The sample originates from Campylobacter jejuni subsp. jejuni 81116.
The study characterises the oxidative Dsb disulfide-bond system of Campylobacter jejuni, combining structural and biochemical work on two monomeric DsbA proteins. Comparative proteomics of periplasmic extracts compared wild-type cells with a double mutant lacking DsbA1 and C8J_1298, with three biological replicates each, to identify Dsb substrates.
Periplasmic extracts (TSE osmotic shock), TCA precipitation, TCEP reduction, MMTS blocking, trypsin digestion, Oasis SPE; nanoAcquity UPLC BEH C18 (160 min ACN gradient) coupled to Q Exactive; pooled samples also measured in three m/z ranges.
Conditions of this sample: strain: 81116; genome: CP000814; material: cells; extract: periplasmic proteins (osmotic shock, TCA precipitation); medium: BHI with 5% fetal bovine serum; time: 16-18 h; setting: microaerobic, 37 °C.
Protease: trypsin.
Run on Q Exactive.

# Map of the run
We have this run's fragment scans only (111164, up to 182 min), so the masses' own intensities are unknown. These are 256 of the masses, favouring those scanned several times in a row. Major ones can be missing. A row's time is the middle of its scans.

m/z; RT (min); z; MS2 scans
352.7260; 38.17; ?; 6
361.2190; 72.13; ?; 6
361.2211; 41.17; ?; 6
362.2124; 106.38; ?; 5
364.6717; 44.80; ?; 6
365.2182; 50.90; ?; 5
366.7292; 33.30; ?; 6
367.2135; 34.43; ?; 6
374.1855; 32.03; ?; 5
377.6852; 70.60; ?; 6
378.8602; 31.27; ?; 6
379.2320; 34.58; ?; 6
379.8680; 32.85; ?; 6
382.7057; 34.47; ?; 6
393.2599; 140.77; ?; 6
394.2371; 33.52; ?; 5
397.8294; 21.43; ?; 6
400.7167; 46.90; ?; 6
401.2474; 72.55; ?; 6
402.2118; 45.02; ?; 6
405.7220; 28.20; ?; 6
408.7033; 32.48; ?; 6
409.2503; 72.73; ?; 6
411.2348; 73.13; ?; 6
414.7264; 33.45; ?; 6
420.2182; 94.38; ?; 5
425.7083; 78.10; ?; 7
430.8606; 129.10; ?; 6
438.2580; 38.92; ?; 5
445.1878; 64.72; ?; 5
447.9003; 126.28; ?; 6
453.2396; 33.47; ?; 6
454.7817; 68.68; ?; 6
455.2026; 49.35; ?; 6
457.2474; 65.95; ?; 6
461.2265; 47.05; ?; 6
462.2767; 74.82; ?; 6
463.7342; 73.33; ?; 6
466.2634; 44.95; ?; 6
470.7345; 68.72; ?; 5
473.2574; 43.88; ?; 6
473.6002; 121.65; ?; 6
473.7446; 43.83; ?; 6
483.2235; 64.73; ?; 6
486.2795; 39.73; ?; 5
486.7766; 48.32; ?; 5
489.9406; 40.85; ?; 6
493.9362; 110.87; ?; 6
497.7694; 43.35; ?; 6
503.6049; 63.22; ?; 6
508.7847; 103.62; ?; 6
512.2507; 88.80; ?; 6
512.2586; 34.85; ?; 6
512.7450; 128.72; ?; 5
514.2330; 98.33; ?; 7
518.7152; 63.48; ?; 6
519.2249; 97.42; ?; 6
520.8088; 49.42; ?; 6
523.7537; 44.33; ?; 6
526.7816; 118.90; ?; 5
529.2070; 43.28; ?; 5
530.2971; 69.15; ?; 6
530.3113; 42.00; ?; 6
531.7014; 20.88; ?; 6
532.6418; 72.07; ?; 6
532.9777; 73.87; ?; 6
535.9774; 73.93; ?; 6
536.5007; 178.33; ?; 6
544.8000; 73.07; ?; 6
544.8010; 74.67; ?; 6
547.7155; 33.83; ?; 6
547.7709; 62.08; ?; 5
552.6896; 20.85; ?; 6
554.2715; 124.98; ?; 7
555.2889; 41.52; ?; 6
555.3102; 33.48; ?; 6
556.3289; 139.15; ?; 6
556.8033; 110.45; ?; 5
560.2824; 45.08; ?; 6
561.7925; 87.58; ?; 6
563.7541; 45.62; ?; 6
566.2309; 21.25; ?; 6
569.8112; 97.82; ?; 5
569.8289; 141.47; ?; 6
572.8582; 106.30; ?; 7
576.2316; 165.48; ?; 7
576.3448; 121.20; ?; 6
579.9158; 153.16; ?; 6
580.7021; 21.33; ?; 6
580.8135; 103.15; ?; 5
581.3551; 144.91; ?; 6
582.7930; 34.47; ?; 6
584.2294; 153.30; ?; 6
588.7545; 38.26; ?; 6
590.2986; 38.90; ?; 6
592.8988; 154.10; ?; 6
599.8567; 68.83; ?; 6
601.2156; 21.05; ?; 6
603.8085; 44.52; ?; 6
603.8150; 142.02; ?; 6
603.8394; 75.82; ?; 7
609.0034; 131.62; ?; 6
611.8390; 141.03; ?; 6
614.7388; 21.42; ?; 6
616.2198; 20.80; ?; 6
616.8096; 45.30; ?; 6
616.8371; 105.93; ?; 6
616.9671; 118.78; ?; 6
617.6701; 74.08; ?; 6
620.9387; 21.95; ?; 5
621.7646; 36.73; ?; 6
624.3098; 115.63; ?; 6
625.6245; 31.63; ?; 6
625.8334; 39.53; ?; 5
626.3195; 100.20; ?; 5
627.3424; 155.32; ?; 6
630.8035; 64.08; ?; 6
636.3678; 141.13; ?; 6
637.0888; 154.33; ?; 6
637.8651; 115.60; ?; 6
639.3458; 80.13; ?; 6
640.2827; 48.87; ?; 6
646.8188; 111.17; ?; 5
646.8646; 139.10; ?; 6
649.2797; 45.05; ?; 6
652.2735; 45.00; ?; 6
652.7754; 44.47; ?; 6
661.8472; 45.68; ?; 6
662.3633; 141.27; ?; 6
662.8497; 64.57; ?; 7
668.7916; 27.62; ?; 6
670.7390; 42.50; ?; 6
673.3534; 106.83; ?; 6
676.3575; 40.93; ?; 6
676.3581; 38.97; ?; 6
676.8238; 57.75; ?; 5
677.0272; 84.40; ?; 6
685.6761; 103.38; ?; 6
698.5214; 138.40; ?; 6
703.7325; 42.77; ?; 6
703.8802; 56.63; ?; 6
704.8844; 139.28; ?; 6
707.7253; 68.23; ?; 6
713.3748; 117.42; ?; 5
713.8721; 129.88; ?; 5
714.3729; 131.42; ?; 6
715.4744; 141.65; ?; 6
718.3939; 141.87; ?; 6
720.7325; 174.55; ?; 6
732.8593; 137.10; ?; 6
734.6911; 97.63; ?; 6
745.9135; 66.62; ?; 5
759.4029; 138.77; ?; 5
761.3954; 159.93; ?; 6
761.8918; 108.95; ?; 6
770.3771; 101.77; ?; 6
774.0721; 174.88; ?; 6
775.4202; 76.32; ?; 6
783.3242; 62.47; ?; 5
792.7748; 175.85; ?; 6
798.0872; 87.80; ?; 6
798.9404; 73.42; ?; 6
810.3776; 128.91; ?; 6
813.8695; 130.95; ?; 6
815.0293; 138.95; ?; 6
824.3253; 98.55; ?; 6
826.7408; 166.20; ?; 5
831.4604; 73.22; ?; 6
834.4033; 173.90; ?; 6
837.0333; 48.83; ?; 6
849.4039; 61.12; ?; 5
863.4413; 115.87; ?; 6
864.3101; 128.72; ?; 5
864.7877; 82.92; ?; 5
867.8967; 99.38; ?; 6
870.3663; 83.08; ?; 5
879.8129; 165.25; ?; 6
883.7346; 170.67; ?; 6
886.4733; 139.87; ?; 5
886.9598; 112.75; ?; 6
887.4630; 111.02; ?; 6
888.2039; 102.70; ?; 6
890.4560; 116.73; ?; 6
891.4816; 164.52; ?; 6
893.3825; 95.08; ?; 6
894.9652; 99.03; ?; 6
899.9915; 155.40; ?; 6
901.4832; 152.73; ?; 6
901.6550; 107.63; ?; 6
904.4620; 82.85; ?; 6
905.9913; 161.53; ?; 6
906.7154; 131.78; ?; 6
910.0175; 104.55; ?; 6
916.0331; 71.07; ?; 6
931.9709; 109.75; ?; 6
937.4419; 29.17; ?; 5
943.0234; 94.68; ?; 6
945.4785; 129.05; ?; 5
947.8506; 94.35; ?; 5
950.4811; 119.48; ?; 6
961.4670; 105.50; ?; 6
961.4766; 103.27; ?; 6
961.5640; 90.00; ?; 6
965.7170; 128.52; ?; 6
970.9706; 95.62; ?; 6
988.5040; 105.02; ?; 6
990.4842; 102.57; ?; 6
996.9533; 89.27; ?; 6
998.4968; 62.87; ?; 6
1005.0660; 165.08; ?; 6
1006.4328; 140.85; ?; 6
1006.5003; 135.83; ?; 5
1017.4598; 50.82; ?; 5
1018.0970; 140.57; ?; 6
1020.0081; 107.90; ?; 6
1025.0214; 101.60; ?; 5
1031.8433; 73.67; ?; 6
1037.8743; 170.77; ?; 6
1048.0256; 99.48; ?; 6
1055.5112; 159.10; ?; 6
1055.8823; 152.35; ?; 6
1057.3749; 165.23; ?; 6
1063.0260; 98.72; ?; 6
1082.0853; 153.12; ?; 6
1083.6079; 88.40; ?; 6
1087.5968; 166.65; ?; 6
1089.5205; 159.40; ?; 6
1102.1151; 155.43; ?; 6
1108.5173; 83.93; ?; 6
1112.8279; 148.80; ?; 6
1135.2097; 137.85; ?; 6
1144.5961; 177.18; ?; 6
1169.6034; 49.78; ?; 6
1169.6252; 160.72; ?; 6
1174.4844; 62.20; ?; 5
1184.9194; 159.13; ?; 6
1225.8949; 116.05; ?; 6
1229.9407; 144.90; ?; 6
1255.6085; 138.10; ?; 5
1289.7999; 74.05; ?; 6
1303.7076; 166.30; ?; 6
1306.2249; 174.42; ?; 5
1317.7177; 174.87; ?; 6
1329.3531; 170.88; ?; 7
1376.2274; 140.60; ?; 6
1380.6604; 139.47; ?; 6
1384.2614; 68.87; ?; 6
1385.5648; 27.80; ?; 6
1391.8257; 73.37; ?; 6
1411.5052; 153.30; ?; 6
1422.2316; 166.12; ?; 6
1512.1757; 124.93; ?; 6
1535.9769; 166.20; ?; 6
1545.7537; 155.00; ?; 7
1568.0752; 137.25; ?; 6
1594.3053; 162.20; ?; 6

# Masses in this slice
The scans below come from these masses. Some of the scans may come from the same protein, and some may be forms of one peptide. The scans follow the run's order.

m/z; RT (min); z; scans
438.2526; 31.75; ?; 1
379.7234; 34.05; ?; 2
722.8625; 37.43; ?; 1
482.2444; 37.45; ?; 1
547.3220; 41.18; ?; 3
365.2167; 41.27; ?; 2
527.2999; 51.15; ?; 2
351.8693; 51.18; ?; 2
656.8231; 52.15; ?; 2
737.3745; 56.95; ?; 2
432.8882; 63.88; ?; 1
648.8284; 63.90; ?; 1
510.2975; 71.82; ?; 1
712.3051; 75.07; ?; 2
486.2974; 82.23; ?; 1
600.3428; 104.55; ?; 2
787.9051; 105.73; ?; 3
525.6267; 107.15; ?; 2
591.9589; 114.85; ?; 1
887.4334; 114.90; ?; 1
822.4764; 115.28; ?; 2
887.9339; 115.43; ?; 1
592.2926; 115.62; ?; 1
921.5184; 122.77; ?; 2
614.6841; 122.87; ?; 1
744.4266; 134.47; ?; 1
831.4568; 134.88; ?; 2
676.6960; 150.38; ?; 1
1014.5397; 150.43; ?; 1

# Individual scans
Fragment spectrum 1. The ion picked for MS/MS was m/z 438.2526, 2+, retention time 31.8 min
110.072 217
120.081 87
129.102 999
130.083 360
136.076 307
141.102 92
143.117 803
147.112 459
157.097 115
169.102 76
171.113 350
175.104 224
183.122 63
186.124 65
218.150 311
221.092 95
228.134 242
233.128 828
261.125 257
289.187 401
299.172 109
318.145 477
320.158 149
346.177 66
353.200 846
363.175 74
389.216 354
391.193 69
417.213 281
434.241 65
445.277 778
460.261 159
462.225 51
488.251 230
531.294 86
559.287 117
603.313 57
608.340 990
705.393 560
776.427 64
Fragment ions:
- 147.112: y1
- 218.150: y2
- 289.187: y3
- 445.277: y5
- 608.340: y6
- 705.393: y7
- 353.200: y7²⁺
- 776.427: y8
- 171.113: b2
- 488.251: b5
- 129.102: y1-H2O
- 143.117: a2
- 157.097: internal GV
- 221.092: internal YG
- 228.134: internal GVA
- 233.128: internal PY-CO
- 261.125: internal PY
- 299.172: internal GVAA
- 318.145: internal PYG
- 320.158: internal YGV
- 417.213: internal PYGV
- 559.287: internal PYGVAA
- 136.076: imm. Y
Candidate sequences:
1. VAPYGVAAK 0.99
From: Molybdate-binding lipoprotein (modA, Q0PBK6)

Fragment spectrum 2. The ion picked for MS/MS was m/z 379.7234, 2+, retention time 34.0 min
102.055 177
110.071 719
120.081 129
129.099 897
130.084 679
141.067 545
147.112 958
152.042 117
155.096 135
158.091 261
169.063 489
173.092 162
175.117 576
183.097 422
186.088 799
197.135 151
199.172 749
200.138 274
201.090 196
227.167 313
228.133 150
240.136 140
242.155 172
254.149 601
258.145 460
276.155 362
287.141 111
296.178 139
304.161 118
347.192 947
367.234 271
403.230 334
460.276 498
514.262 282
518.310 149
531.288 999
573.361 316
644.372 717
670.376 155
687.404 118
Fragment ions:
- 147.112: y1
- 347.192: y3
- 460.276: y4
- 573.361: y5
- 186.088: b2
- 130.084: y1-NH3
- 200.138: y2-H2O
- 169.063: b2-NH3
- 158.091: a2
- 102.055: imm. E
Candidate sequences:
1. NALIEAK 0.65
From: peptide chain release factor N(5)-glutamine methyltransferase (C3H57_03330, A0A430YN35), if the peptide is right

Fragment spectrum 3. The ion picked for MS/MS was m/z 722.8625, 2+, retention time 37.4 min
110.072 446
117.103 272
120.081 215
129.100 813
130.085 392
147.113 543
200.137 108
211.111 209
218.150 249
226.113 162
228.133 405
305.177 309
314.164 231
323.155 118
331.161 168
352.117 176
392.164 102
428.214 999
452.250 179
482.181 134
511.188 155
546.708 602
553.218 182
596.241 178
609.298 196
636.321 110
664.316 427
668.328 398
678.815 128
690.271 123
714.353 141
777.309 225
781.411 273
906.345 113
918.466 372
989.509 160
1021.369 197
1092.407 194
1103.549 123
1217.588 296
Fragment ions:
- 147.113: y1
- 218.150: y2
- 452.250: y4
- 668.328: y6
- 781.411: y7
- 918.466: y8
- 989.509: y9
- 1103.549: y10
- 1217.588: y11
- 609.298: y11²⁺
- 228.133: b2
- 664.316: b6
- 130.085: y1-NH3
- 200.137: a2
- 636.321: a6
- 714.353: p-NH3²⁺
- 110.072: imm. H
- 120.081: imm. F
Candidate sequences:
1. VQNNAHISEFSAK 0.99
From: Uncharacterized protein (D0Y30_05340, A0A5Y6NEI2)

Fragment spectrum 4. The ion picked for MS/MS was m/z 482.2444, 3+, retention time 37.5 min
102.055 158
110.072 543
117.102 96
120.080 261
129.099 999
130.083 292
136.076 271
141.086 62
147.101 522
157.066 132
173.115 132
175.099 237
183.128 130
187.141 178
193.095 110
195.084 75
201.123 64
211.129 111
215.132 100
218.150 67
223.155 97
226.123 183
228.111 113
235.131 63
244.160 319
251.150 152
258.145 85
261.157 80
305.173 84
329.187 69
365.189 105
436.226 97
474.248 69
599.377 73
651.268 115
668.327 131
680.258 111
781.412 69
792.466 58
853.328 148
Same neutral mass as scan 3, in a different charge state and at about the same time. Shared peaks include scan 3's y2, y6 and y7.
Fragment ions:
- 218.150: y2
- 668.327: y6
- 781.412: y7
- 201.123: y2-NH3
- 102.055: imm. E
- 110.072: imm. H
- 120.080: imm. F
Candidate sequences:
1. VQNNAHISEFSAK 0.90
From: Uncharacterized protein (D0Y30_05340, A0A5Y6NEI2)

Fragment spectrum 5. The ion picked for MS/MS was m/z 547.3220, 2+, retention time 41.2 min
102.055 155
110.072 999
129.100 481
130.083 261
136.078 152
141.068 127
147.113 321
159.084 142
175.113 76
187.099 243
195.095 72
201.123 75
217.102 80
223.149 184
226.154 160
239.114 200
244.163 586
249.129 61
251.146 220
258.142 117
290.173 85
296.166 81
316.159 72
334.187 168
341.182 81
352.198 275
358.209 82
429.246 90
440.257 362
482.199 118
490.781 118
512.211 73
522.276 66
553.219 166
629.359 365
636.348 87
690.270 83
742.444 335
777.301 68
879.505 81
Fragment ions:
- 147.113: y1
- 244.163: y2
- 358.209: y3
- 429.246: y4
- 629.359: y6
- 742.444: y7
- 879.505: y8
- 440.257: y8²⁺
- 490.781: y9²⁺
- 352.198: b3
- 226.154: y2-H2O
- 341.182: y3-NH3
- 334.187: b3-H2O
- 201.123: internal LS
- 239.114: internal TH
- 110.072: imm. H
Candidate sequences:
1. ITHLSIANPK 0.99
From: Molybdate-binding lipoprotein (modA, Q0PBK6)

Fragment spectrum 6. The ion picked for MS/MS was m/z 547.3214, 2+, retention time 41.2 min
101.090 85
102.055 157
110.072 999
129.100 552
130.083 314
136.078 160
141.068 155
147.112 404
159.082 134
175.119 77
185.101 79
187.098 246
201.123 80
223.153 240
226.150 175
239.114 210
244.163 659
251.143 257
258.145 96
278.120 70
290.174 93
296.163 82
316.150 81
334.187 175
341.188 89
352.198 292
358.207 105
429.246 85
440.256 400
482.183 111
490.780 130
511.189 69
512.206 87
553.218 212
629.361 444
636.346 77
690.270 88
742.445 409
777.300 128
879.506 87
Same precursor as scan 5 and at about the same time. Recurring here: that scan's y2, y3, y4, y6, y7, y8, y8²⁺ and y9²⁺.
Fragment ions:
- 147.112: y1
- 244.163: y2
- 358.207: y3
- 429.246: y4
- 629.361: y6
- 742.445: y7
- 879.506: y8
- 440.256: y8²⁺
- 490.780: y9²⁺
- 352.198: b3
- 334.187: b3-H2O
- 201.123: internal LS
- 239.114: internal TH
- 110.072: imm. H
Candidate sequences:
1. ITHLSIANPK 0.99
From: Molybdate-binding lipoprotein (modA, Q0PBK6)

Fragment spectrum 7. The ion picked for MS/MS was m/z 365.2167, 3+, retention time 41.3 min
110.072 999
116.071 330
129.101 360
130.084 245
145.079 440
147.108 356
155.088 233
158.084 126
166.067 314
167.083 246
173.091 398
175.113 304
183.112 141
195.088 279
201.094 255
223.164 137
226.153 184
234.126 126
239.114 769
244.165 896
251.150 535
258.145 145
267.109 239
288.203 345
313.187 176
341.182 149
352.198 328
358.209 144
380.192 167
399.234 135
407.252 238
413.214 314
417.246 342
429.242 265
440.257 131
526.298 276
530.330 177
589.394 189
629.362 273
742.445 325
Same neutral mass as scan 6, in a different charge state and at about the same time. Shared peaks include scan 6's b3, y2, y3, y4, y6, y7 and y8²⁺.
Fragment ions:
- 244.165: y2
- 358.209: y3
- 429.242: y4
- 629.362: y6
- 742.445: y7
- 440.257: y8²⁺
- 352.198: b3
- 129.101: y1-H2O
- 130.084: y1-NH3
- 226.153: y2-H2O
- 341.182: y3-NH3
- 110.072: imm. H
Candidate sequences:
1. ITHLSIANPK 0.99
From: Molybdate-binding lipoprotein (modA, Q0PBK6)

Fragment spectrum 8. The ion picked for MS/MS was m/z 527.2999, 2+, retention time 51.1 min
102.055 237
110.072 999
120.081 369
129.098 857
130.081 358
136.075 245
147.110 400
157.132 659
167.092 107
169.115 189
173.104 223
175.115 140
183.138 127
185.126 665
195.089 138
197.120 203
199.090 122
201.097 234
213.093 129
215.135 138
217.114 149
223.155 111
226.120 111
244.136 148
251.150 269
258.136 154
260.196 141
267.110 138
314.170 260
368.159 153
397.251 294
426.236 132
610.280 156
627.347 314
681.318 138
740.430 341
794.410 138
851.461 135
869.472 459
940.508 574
Fragment ions:
- 147.110: y1
- 260.196: y2
- 397.251: y3
- 627.347: y5
- 740.430: y6
- 869.472: y7
- 940.508: y8
- 185.126: b2
- 314.170: b3
- 794.410: b7
- 851.461: y7-H2O
- 426.236: y7-H2O²⁺
- 157.132: a2
- 223.155: internal HL-CO
- 251.150: internal HL
- 267.110: internal EH
- 368.159: internal TEH
- 102.055: imm. E
- 110.072: imm. H
Candidate sequences:
1. IAELTEHLK 0.99
From: Small ribosomal subunit protein uS15 (rpsO, A8FLT4)

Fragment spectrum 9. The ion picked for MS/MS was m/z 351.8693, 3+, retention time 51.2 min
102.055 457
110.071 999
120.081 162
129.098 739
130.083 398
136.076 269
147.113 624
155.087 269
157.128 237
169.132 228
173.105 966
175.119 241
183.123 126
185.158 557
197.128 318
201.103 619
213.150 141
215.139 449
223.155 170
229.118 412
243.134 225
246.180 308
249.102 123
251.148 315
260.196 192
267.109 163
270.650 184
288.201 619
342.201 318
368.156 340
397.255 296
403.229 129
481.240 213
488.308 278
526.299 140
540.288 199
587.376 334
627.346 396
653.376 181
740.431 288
Same neutral mass as scan 8, at another charge and at about the same time. Shared peaks include that scan's y1, y2, y3, y5 and y6.
Fragment ions:
- 147.113: y1
- 260.196: y2
- 397.255: y3
- 526.299: y4
- 627.346: y5
- 740.431: y6
- 368.156: internal TEH
- 481.240: internal LTEH
- 102.055: imm. E
- 110.071: imm. H
Candidate sequences:
1. IAELTEHLK 0.99
From: Small ribosomal subunit protein uS15 (rpsO, A8FLT4)

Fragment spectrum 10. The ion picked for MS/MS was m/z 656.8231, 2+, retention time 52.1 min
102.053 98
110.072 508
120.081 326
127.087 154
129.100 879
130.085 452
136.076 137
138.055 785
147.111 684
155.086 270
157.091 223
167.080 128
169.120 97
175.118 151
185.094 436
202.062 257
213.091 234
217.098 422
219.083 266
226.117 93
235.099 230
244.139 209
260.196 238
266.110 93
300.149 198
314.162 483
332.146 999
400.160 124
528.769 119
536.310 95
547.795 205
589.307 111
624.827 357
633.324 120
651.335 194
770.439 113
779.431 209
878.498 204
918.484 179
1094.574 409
Fragment ions:
- 147.111: y1
- 260.196: y2
- 536.310: y4
- 651.335: y5
- 779.431: y6
- 878.498: y7
- 1094.574: y9
- 547.795: y9²⁺
- 219.083: b2
- 130.085: y1-NH3
- 633.324: y5-H2O
- 624.827: p-CH4SO²⁺
- 120.081: imm. F
Candidate sequences:
1. AM(ox)SEVKDEFLK 0.99
From: Molybdate-binding lipoprotein (modA, Q0PBK6)

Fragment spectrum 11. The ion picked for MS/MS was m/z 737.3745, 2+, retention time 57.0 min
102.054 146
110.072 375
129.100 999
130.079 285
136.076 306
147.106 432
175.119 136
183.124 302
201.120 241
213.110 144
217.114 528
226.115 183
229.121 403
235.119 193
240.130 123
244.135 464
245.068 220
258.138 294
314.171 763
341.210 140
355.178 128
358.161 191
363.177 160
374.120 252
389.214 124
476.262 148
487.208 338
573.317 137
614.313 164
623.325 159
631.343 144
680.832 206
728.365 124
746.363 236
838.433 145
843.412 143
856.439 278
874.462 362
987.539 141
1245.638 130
Fragment ions:
- 389.214: y3
- 631.343: y5
- 746.363: y6
- 874.462: y7
- 987.539: y8
- 1245.638: y10
- 623.325: y10²⁺
- 680.832: y11²⁺
- 229.121: b2
- 358.161: b3
- 487.208: b4
- 843.412: b7
- 614.313: y5-NH3
- 856.439: y7-H2O
- 201.120: a2
- 728.365: p-H2O²⁺
- 374.120: internal DEE
Candidate sequences:
1. IDEEIKDIENQK 0.99
From: Uncharacterized protein (D0Y30_05340, A0A5Y6NEI2)

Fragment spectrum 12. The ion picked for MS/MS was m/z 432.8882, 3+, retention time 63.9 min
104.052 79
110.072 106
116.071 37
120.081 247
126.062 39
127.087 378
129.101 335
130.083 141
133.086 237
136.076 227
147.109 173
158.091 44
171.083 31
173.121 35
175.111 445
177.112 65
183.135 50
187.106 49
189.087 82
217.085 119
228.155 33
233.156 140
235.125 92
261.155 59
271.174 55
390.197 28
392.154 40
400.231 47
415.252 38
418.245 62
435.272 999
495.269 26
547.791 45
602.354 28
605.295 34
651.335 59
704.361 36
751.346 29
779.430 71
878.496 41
Relative to scan 10, the neutral mass is about 15.99 Da lighter. Recurring here: that scan's y5, y6, y7 and y9²⁺.
Fragment ions:
- 651.335: y5
- 779.430: y6
- 878.496: y7
- 547.791: y9²⁺
- 129.101: y1-H2O
- 495.269: y8-H2O²⁺
- 104.052: imm. M
- 120.081: imm. F
Candidate sequences:
1. AMSEVKDEFLK 0.90
From: Molybdate-binding lipoprotein (modA, Q0PBK6)

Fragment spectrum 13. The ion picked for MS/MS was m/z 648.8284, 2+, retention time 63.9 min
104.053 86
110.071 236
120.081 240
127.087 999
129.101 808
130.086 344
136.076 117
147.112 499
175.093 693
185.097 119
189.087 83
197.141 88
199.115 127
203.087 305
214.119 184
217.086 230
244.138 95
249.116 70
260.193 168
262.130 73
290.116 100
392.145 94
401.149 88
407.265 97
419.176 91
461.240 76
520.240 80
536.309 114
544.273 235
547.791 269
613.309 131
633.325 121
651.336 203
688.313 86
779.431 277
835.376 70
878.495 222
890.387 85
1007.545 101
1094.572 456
The same neutral mass as scan 12, in a different charge state and at about the same time. Shared peaks include that scan's y5, y6, y7 and y9²⁺.
Fragment ions:
- 147.112: y1
- 260.193: y2
- 407.265: y3
- 536.309: y4
- 651.336: y5
- 779.431: y6
- 878.495: y7
- 1007.545: y8
- 1094.572: y9
- 547.791: y9²⁺
- 613.309: y10²⁺
- 203.087: b2
- 290.116: b3
- 890.387: b8
- 129.101: y1-H2O
- 130.086: y1-NH3
- 633.325: y5-H2O
- 401.149: b4-H2O
- 175.093: a2
- 392.145: internal DEF
- 520.240: internal KDEF
- 104.053: imm. M
- 120.081: imm. F
Candidate sequences:
1. AMSEVKDEFLK 0.99
From: Molybdate-binding lipoprotein (modA, Q0PBK6)

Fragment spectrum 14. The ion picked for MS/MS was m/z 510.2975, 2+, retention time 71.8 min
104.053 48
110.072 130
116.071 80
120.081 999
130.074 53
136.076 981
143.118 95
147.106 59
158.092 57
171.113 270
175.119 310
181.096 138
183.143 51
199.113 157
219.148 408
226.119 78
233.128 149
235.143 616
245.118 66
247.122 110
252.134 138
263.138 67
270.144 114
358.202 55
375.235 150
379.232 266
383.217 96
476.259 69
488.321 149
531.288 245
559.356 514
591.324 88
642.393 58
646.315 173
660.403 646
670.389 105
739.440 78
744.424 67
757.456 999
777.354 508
Fragment ions:
- 175.119: y1
- 375.235: y3
- 488.321: y4
- 559.356: y5
- 660.403: y6
- 757.456: y7
- 379.232: y7²⁺
- 263.138: b2
- 158.092: y1-NH3
- 642.393: y6-H2O
- 739.440: y7-H2O
- 235.143: a2
- 252.134: internal PTA-H2O
- 270.144: internal PTA
- 136.076: imm. Y
Candidate sequences:
1. YVPTAILSR 0.99
From: Molybdopterin adenylyltransferase (CGB85_08490, A0A5T1VY33)

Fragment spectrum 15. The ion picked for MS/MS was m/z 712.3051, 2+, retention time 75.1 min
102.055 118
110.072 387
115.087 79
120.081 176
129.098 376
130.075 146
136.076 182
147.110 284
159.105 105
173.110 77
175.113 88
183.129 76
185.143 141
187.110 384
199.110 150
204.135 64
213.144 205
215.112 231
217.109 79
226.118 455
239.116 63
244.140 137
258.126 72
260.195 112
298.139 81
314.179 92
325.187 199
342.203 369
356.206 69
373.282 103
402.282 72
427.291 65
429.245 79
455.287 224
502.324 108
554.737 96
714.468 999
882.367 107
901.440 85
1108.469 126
Fragment ions:
- 882.367: y8
- 1108.469: y10
- 554.737: y10²⁺
- 298.139: b3-H2O
- 187.110: a2
- 102.055: imm. E
Candidate sequences:
1. DVTPEATEAVC(mmts)DK 0.60
From: Molybdopterin adenylyltransferase (CGB85_08490, A0A5T1VY33), if the peptide is right

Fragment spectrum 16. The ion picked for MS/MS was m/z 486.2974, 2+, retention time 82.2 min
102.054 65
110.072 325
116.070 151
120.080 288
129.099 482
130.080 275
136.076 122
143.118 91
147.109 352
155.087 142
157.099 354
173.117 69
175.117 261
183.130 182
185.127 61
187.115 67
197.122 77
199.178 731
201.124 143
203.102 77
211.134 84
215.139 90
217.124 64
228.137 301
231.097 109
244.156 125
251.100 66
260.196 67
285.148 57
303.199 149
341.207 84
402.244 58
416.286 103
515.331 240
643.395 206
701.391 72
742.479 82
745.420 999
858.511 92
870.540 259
Fragment ions:
- 175.117: y1
- 402.244: y3
- 515.331: y4
- 745.420: y6
- 858.511: y7
- 199.178: a2
- 102.054: imm. E
Candidate sequences:
1. LITELNLR 0.80
From: Small ribosomal subunit protein uS15 (rpsO, A8FLT4), if the peptide is right

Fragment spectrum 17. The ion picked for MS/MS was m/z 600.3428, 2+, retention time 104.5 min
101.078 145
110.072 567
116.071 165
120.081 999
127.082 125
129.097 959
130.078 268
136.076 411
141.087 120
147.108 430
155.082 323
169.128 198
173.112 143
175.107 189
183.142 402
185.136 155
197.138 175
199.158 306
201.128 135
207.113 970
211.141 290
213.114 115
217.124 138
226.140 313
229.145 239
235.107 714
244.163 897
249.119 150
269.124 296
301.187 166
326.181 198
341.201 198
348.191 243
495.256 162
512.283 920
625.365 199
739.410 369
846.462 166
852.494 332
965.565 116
Fragment ions:
- 244.163: y2
- 512.283: y5
- 625.365: y6
- 739.410: y7
- 852.494: y8
- 965.565: y9
- 235.107: b2
- 348.191: b3
- 495.256: y5-NH3
- 207.113: a2
- 155.082: internal PG
- 269.124: internal PGN
- 120.081: imm. F
Candidate sequences:
1. SFIINLPGNPK 0.99
From: Molybdopterin adenylyltransferase (CGB85_08490, A0A5T1VY33)

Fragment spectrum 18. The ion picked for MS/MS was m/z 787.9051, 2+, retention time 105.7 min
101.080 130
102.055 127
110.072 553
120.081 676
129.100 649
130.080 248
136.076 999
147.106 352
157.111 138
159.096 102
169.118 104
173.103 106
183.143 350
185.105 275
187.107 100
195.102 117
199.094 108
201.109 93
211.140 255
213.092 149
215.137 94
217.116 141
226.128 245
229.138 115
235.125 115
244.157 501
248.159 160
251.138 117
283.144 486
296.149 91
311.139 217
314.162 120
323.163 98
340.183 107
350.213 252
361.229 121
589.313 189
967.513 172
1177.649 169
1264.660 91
Fragment ions:
- 248.159: y2
- 967.513: y8
- 1177.649: y10
- 1264.660: y11
- 311.139: b2
- 283.144: a2
- 102.055: imm. E
- 120.081: imm. F
- 136.076: imm. Y
Candidate sequences:
1. YFSPLEQSYVITK 0.90
From: Molybdate-binding lipoprotein (modA, Q0PBK6)

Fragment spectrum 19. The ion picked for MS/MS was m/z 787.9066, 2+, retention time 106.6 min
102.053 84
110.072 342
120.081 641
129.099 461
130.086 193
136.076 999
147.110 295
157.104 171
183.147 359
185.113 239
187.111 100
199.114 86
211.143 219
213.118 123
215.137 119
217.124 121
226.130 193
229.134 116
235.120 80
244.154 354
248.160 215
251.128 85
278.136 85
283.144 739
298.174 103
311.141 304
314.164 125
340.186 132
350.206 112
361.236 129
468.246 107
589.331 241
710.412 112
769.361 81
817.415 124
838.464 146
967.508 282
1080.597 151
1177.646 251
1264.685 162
Same precursor as scan 18. Recurring here: scan 18's b2, y2, y8, y10 and y11.
Fragment ions:
- 248.160: y2
- 710.412: y6
- 838.464: y7
- 967.508: y8
- 1080.597: y9
- 1177.646: y10
- 589.331: y10²⁺
- 1264.685: y11
- 311.141: b2
- 130.086: y1-NH3
- 283.144: a2
- 211.143: internal PL
- 298.174: internal SPL
- 340.186: internal PLE
- 468.246: internal PLEQ
- 120.081: imm. F
- 136.076: imm. Y
Candidate sequences:
1. YFSPLEQSYVITK 0.99
From: Molybdate-binding lipoprotein (modA, Q0PBK6)

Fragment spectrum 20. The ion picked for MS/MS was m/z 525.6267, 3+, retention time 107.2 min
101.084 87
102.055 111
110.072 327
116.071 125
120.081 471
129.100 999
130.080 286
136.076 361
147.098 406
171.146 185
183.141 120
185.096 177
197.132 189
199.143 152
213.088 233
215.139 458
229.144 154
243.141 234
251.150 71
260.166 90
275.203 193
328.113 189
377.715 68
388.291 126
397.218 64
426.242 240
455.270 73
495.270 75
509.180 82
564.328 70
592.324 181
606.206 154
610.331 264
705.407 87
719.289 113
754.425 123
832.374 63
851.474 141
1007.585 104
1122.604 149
Fragment ions:
- 388.291: y3
- 1007.585: y8
- 1122.604: y9
- 610.331: y10²⁺
- 102.055: a1
- 215.139: a2
- 328.113: internal PDD
- 606.206: internal PDDYD
- 719.289: internal PDDYDL
- 136.076: imm. Y
Candidate sequences:
1. ELIPDDYDLIIKK 0.90
From: Molybdopterin adenylyltransferase (CGB85_08490, A0A5T1VY33)

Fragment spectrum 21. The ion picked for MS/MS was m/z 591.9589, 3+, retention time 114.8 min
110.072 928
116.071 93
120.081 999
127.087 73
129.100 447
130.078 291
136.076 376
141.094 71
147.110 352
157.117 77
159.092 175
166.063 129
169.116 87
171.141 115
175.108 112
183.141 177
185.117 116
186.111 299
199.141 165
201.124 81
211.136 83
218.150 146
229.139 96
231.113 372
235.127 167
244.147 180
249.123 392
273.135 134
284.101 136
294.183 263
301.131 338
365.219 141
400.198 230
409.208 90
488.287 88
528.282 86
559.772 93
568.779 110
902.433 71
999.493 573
Fragment ions:
- 218.150: y2
- 365.219: y3
- 528.282: y4
- 902.433: y7
- 999.493: y8
- 568.779: y9²⁺
- 201.124: y2-NH3
- 559.772: y9-H2O²⁺
- 249.123: a2
- 273.135: internal YH-CO
- 301.131: internal YH
- 400.198: internal VYH
- 110.072: imm. H
- 120.081: imm. F
- 136.076: imm. Y
- 159.092: imm. W
Candidate sequences:
1. EFVVYHPSWTYFAK 0.90
From: ABC transporter substrate-binding protein (B6886_06610, A0A5T0XHN5)

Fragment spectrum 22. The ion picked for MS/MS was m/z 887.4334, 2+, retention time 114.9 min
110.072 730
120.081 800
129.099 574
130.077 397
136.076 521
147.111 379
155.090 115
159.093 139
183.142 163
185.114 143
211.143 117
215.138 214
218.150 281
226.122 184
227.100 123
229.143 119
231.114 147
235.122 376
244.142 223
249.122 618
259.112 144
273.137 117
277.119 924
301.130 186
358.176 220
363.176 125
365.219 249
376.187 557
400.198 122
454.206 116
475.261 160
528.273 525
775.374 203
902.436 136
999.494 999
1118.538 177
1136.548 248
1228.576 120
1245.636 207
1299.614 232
Same neutral mass as scan 21, in a different charge state and at about the same time. Recurring here: that scan's y2, y3, y4, y7 and y8.
Fragment ions:
- 147.111: y1
- 218.150: y2
- 365.219: y3
- 528.273: y4
- 902.436: y7
- 999.494: y8
- 1136.548: y9
- 1299.614: y10
- 277.119: b2
- 376.187: b3
- 475.261: b4
- 775.374: b6
- 1118.538: y9-H2O
- 259.112: b2-H2O
- 358.176: b3-H2O
- 1228.576: b10-H2O
- 249.122: a2
- 301.130: internal YH
- 400.198: internal VYH
- 110.072: imm. H
- 120.081: imm. F
- 136.076: imm. Y
- 159.093: imm. W
Candidate sequences:
1. EFVVYHPSWTYFAK 0.99
From: ABC transporter substrate-binding protein (B6886_06610, A0A5T0XHN5)

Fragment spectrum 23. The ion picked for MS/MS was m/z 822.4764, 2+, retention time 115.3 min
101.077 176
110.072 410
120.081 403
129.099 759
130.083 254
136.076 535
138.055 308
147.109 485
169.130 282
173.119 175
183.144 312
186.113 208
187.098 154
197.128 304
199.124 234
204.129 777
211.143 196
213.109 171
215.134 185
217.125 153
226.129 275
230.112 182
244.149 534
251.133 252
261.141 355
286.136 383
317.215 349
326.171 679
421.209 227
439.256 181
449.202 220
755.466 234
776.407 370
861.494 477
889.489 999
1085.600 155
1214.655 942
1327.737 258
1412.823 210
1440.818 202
Fragment ions:
- 317.215: y3
- 755.466: y7
- 776.407: b6
- 889.489: b7
- 1085.600: b9
- 1214.655: b10
- 1327.737: b11
- 1440.818: b12
- 861.494: a7
- 1412.823: a12
- 326.171: internal PVE
- 439.256: internal IPVE
- 136.076: imm. Y
Candidate sequences:
1. RYNLTQIPVEILGK 0.90
From: ABC transporter substrate-binding protein (B6886_06610, A0A5T0XHN5)

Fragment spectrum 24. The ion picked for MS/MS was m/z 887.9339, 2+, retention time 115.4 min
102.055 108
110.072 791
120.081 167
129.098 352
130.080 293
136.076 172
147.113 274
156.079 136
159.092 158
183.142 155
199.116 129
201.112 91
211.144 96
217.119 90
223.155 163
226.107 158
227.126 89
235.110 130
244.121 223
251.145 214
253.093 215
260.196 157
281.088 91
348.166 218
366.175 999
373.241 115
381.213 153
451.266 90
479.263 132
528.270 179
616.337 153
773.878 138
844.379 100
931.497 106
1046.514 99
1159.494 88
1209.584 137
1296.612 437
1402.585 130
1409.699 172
Fragment ions:
- 147.113: y1
- 260.196: y2
- 931.497: y7
- 1046.514: y8
- 1209.584: y9
- 1296.612: y10
- 1409.699: y11
- 773.878: y12²⁺
- 366.175: b3
- 479.263: b4
- 844.379: b7
- 1159.494: b9
- 1402.585: b11
- 348.166: b3-H2O
- 451.266: a4
- 253.093: internal DH
- 102.055: imm. E
- 110.072: imm. H
- 136.076: imm. Y
- 159.092: imm. W
Candidate sequences:
1. IDHLSYDWENELLK 0.99
From: ABC transporter substrate-binding protein (B6886_06610, A0A5T0XHN5)

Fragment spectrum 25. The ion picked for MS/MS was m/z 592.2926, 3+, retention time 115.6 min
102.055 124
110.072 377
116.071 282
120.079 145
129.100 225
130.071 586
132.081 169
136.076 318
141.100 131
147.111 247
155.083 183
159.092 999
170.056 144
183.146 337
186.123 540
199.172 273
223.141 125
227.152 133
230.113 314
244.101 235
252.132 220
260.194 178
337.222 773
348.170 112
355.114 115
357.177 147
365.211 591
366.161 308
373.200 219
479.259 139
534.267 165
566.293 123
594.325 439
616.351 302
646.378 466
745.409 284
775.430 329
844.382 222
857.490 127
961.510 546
The same neutral mass as scan 24, in a different charge state and at about the same time. Shared peaks include scan 24's b4, b7, y1 and y2.
Fragment ions:
- 147.111: y1
- 260.194: y2
- 745.409: y6
- 479.259: b4
- 566.293: b5
- 844.382: b7
- 129.100: y1-H2O
- 348.170: b3-H2O
- 357.177: internal NEL
- 102.055: imm. E
- 110.072: imm. H
- 136.076: imm. Y
- 159.092: imm. W
Candidate sequences:
1. IDHLSYDWENELLK 0.90
From: ABC transporter substrate-binding protein (B6886_06610, A0A5T0XHN5)

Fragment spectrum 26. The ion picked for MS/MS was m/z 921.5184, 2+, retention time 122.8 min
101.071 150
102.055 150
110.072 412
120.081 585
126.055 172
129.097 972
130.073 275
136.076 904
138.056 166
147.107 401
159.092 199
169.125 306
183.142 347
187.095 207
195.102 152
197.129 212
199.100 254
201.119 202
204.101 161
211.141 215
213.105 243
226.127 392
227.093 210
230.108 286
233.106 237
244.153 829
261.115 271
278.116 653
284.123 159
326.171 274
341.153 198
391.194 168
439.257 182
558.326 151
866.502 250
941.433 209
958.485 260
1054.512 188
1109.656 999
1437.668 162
Fragment ions:
- 558.326: y5
- 1109.656: y10
- 278.116: b2
- 391.194: b3
- 326.171: internal PVE
- 439.257: internal IPVE
- 101.071: imm. Q
- 102.055: imm. E
- 136.076: imm. Y
Candidate sequences:
1. YNLTQIPVEILGKEPK 0.90
From: ABC transporter substrate-binding protein (B6886_06610, A0A5T0XHN5)

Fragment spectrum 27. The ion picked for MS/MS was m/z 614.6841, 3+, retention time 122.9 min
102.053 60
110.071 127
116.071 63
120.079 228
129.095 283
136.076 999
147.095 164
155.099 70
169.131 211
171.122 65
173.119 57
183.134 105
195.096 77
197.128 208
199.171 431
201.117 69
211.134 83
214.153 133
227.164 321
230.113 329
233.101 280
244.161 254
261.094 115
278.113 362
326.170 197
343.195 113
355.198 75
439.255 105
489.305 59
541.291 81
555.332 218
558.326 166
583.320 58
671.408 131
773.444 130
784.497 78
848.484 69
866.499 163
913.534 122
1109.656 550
The same neutral mass as scan 26, at another charge and at about the same time. Recurring here: scan 26's b2, y5 and y10.
Fragment ions:
- 558.326: y5
- 671.408: y6
- 784.497: y7
- 913.534: y8
- 1109.656: y10
- 555.332: y10²⁺
- 278.113: b2
- 355.198: y3-H2O
- 197.128: internal PV
- 230.113: internal TQ
- 326.170: internal PVE
- 343.195: internal LTQ
- 439.255: internal IPVE
- 136.076: imm. Y
Candidate sequences:
1. YNLTQIPVEILGKEPK 0.99
From: ABC transporter substrate-binding protein (B6886_06610, A0A5T0XHN5)

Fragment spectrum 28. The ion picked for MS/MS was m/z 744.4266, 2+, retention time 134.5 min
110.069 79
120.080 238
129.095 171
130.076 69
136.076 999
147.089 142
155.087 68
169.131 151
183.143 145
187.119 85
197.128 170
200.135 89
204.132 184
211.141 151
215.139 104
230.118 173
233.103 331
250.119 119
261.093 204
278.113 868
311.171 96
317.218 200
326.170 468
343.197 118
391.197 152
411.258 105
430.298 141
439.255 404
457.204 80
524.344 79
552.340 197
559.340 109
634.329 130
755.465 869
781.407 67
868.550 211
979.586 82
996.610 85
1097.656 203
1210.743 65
Relative to scan 26, this peptide measures about 354.18 Da lighter. Shared peaks include that scan's b2 and b3. Moved by the same mass: that scan's y10 to 755.465 (y7 here).
Fragment ions:
- 204.132: y2
- 317.218: y3
- 430.298: y4
- 559.340: y5
- 755.465: y7
- 868.550: y8
- 996.610: y9
- 1097.656: y10
- 1210.743: y11
- 278.113: b2
- 391.197: b3
- 979.586: y9-NH3
- 250.119: a2
- 197.128: internal PV
- 215.139: internal LT
- 326.170: internal PVE
- 343.197: internal LTQ
- 439.255: internal IPVE
- 552.340: internal PVEIL
- 136.076: imm. Y
Candidate sequences:
1. YNLTQIPVEILGK 0.99
From: ABC transporter substrate-binding protein (B6886_06610, A0A5T0XHN5)

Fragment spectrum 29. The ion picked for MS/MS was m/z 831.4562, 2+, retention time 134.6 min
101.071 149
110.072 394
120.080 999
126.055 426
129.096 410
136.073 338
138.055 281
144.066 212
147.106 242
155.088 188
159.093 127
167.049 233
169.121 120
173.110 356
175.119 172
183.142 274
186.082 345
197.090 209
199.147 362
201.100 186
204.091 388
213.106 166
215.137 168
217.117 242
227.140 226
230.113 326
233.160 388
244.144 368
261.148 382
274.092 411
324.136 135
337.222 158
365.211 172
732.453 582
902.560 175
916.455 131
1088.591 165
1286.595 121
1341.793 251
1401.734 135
Fragment ions:
- 1088.591: y10
- 1401.734: y13
- 217.117: y2-NH3
- 101.071: imm. Q
- 120.080: imm. F
Candidate sequences:
1. FLAELDSLNLQIASK 0.60
From: ABC transporter substrate-binding protein (B6886_06610, A0A5T0XHN5), if the peptide is right

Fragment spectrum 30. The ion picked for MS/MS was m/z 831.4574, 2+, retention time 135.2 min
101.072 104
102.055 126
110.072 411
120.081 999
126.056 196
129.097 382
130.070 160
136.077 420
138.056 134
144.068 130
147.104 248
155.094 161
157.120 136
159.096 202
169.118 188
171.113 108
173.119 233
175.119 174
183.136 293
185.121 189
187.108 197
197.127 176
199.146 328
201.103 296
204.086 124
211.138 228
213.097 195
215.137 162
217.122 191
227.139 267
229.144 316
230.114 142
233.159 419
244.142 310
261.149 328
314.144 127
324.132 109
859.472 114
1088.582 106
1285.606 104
Fragment ions:
- 1088.582: y10
- 217.122: y2-NH3
- 101.072: imm. Q
- 102.055: imm. E
- 120.081: imm. F
Candidate sequences:
1. FLAELDSLNLQIASK 0.60
From: ABC transporter substrate-binding protein (B6886_06610, A0A5T0XHN5), if the peptide is right

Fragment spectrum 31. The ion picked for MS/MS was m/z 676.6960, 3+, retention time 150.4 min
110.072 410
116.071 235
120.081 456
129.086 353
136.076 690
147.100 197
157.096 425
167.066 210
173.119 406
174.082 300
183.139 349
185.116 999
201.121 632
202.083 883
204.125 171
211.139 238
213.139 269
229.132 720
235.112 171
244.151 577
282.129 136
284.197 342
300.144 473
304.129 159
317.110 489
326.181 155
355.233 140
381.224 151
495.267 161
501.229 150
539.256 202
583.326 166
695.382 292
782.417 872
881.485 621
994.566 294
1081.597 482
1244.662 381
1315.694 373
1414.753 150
Fragment ions:
- 381.224: y3
- 495.267: y4
- 695.382: y6
- 782.417: y7
- 881.485: y8
- 994.566: y9
- 1081.597: y10
- 1244.662: y11
- 1315.694: y12
- 202.083: b2
- 317.110: b3
- 501.229: b5
- 201.121: internal SL
- 284.197: internal AIV
- 355.233: internal AIVA
- 110.072: imm. H
- 136.076: imm. Y
Candidate sequences:
1. NSDIAIVAYSLVSSINHPK 0.99
From: Molybdate-binding lipoprotein (modA, Q0PBK6)

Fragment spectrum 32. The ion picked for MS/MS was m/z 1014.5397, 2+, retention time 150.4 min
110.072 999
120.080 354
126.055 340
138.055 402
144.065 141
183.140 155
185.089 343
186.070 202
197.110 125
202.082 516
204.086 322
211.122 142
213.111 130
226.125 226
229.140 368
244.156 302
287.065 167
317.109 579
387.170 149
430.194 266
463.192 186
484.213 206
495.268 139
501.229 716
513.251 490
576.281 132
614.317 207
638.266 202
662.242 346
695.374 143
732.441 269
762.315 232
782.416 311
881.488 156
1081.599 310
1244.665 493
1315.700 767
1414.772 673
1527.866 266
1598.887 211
Same neutral mass as scan 31, in a different charge state and at about the same time. Shared peaks include scan 31's b3, b5, y4, y7, y8, y10, y11 and y12.
Fragment ions:
- 495.268: y4
- 782.416: y7
- 881.488: y8
- 1081.599: y10
- 1244.665: y11
- 1315.700: y12
- 1414.772: y13
- 1527.866: y14
- 1598.887: y15
- 202.082: b2
- 317.109: b3
- 430.194: b4
- 501.229: b5
- 614.317: b6
- 110.072: imm. H
Candidate sequences:
1. NSDIAIVAYSLVSSINHPK 0.99
From: Molybdate-binding lipoprotein (modA, Q0PBK6)

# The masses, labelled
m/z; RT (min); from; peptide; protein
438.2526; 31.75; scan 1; VAPYGVAAK; modA
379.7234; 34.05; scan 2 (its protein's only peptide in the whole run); NALIEAK (uncertain); peptide chain release factor N(5)-glutamine methyltransferase (A0A430YN35), if the peptide is right (rests on one peptide)
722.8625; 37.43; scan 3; VQNNAHISEFSAK; Uncharacterized protein (A0A5Y6NEI2)
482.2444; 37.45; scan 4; VQNNAHISEFSAK; Uncharacterized protein (A0A5Y6NEI2)
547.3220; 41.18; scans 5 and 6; ITHLSIANPK; modA
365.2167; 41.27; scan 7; ITHLSIANPK; modA
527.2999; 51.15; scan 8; IAELTEHLK; rpsO
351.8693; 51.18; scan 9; IAELTEHLK; rpsO
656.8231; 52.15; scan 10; AM(ox)SEVKDEFLK; modA
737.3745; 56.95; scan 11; IDEEIKDIENQK; Uncharacterized protein (A0A5Y6NEI2)
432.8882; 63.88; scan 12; AMSEVKDEFLK; modA
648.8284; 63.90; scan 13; AMSEVKDEFLK; modA
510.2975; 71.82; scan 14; YVPTAILSR; Molybdopterin adenylyltransferase (A0A5T1VY33)
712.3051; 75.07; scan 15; DVTPEATEAVC(mmts)DK (uncertain); Molybdopterin adenylyltransferase (A0A5T1VY33), if the peptide is right
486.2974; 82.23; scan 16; LITELNLR (uncertain); rpsO, if the peptide is right
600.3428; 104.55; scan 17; SFIINLPGNPK; Molybdopterin adenylyltransferase (A0A5T1VY33)
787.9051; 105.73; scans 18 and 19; YFSPLEQSYVITK; modA
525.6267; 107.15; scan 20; ELIPDDYDLIIKK; Molybdopterin adenylyltransferase (A0A5T1VY33)
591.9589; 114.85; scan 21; EFVVYHPSWTYFAK; ABC transporter substrate-binding protein (A0A5T0XHN5)
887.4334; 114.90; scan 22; EFVVYHPSWTYFAK; ABC transporter substrate-binding protein (A0A5T0XHN5)
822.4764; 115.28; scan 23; RYNLTQIPVEILGK; ABC transporter substrate-binding protein (A0A5T0XHN5)
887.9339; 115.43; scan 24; IDHLSYDWENELLK; ABC transporter substrate-binding protein (A0A5T0XHN5)
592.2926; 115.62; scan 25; IDHLSYDWENELLK; ABC transporter substrate-binding protein (A0A5T0XHN5)
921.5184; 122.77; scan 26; YNLTQIPVEILGKEPK; ABC transporter substrate-binding protein (A0A5T0XHN5)
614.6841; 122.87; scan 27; YNLTQIPVEILGKEPK; ABC transporter substrate-binding protein (A0A5T0XHN5)
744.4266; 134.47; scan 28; YNLTQIPVEILGK; ABC transporter substrate-binding protein (A0A5T0XHN5)
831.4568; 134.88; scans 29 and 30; FLAELDSLNLQIASK (uncertain); ABC transporter substrate-binding protein (A0A5T0XHN5), if the peptide is right
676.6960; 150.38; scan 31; NSDIAIVAYSLVSSINHPK; modA
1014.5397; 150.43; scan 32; NSDIAIVAYSLVSSINHPK; modA

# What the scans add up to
- Scans 1, 5, 6, 7, 10, 12, 13, 18, 19, 31 and 32: 5 peptides of Molybdate-binding lipoprotein (modA, Q0PBK6). These scans cover residues 33-43, 126-144, 177-195 and 205-217 of its 249 residues.
- Scans 3, 4 and 11: 2 peptides of Uncharacterized protein (D0Y30_05340, A0A5Y6NEI2). These scans cover residues 49-73 of its 238 residues.
- Scans 14, 17 and 20: 3 peptides of Molybdopterin adenylyltransferase (CGB85_08490, A0A5T1VY33). These scans cover residues 45-57, 110-118 and 127-137 of its 183 residues. Scan 15 may belong here too.
- Scans 21, 22, 23, 24, 25, 26, 27 and 28: 5 peptides of ABC transporter substrate-binding protein (B6886_06610, A0A5T0XHN5). These scans cover residues 200-230 and 274-287 of its 296 residues. Scans 29 and 30 may belong here too.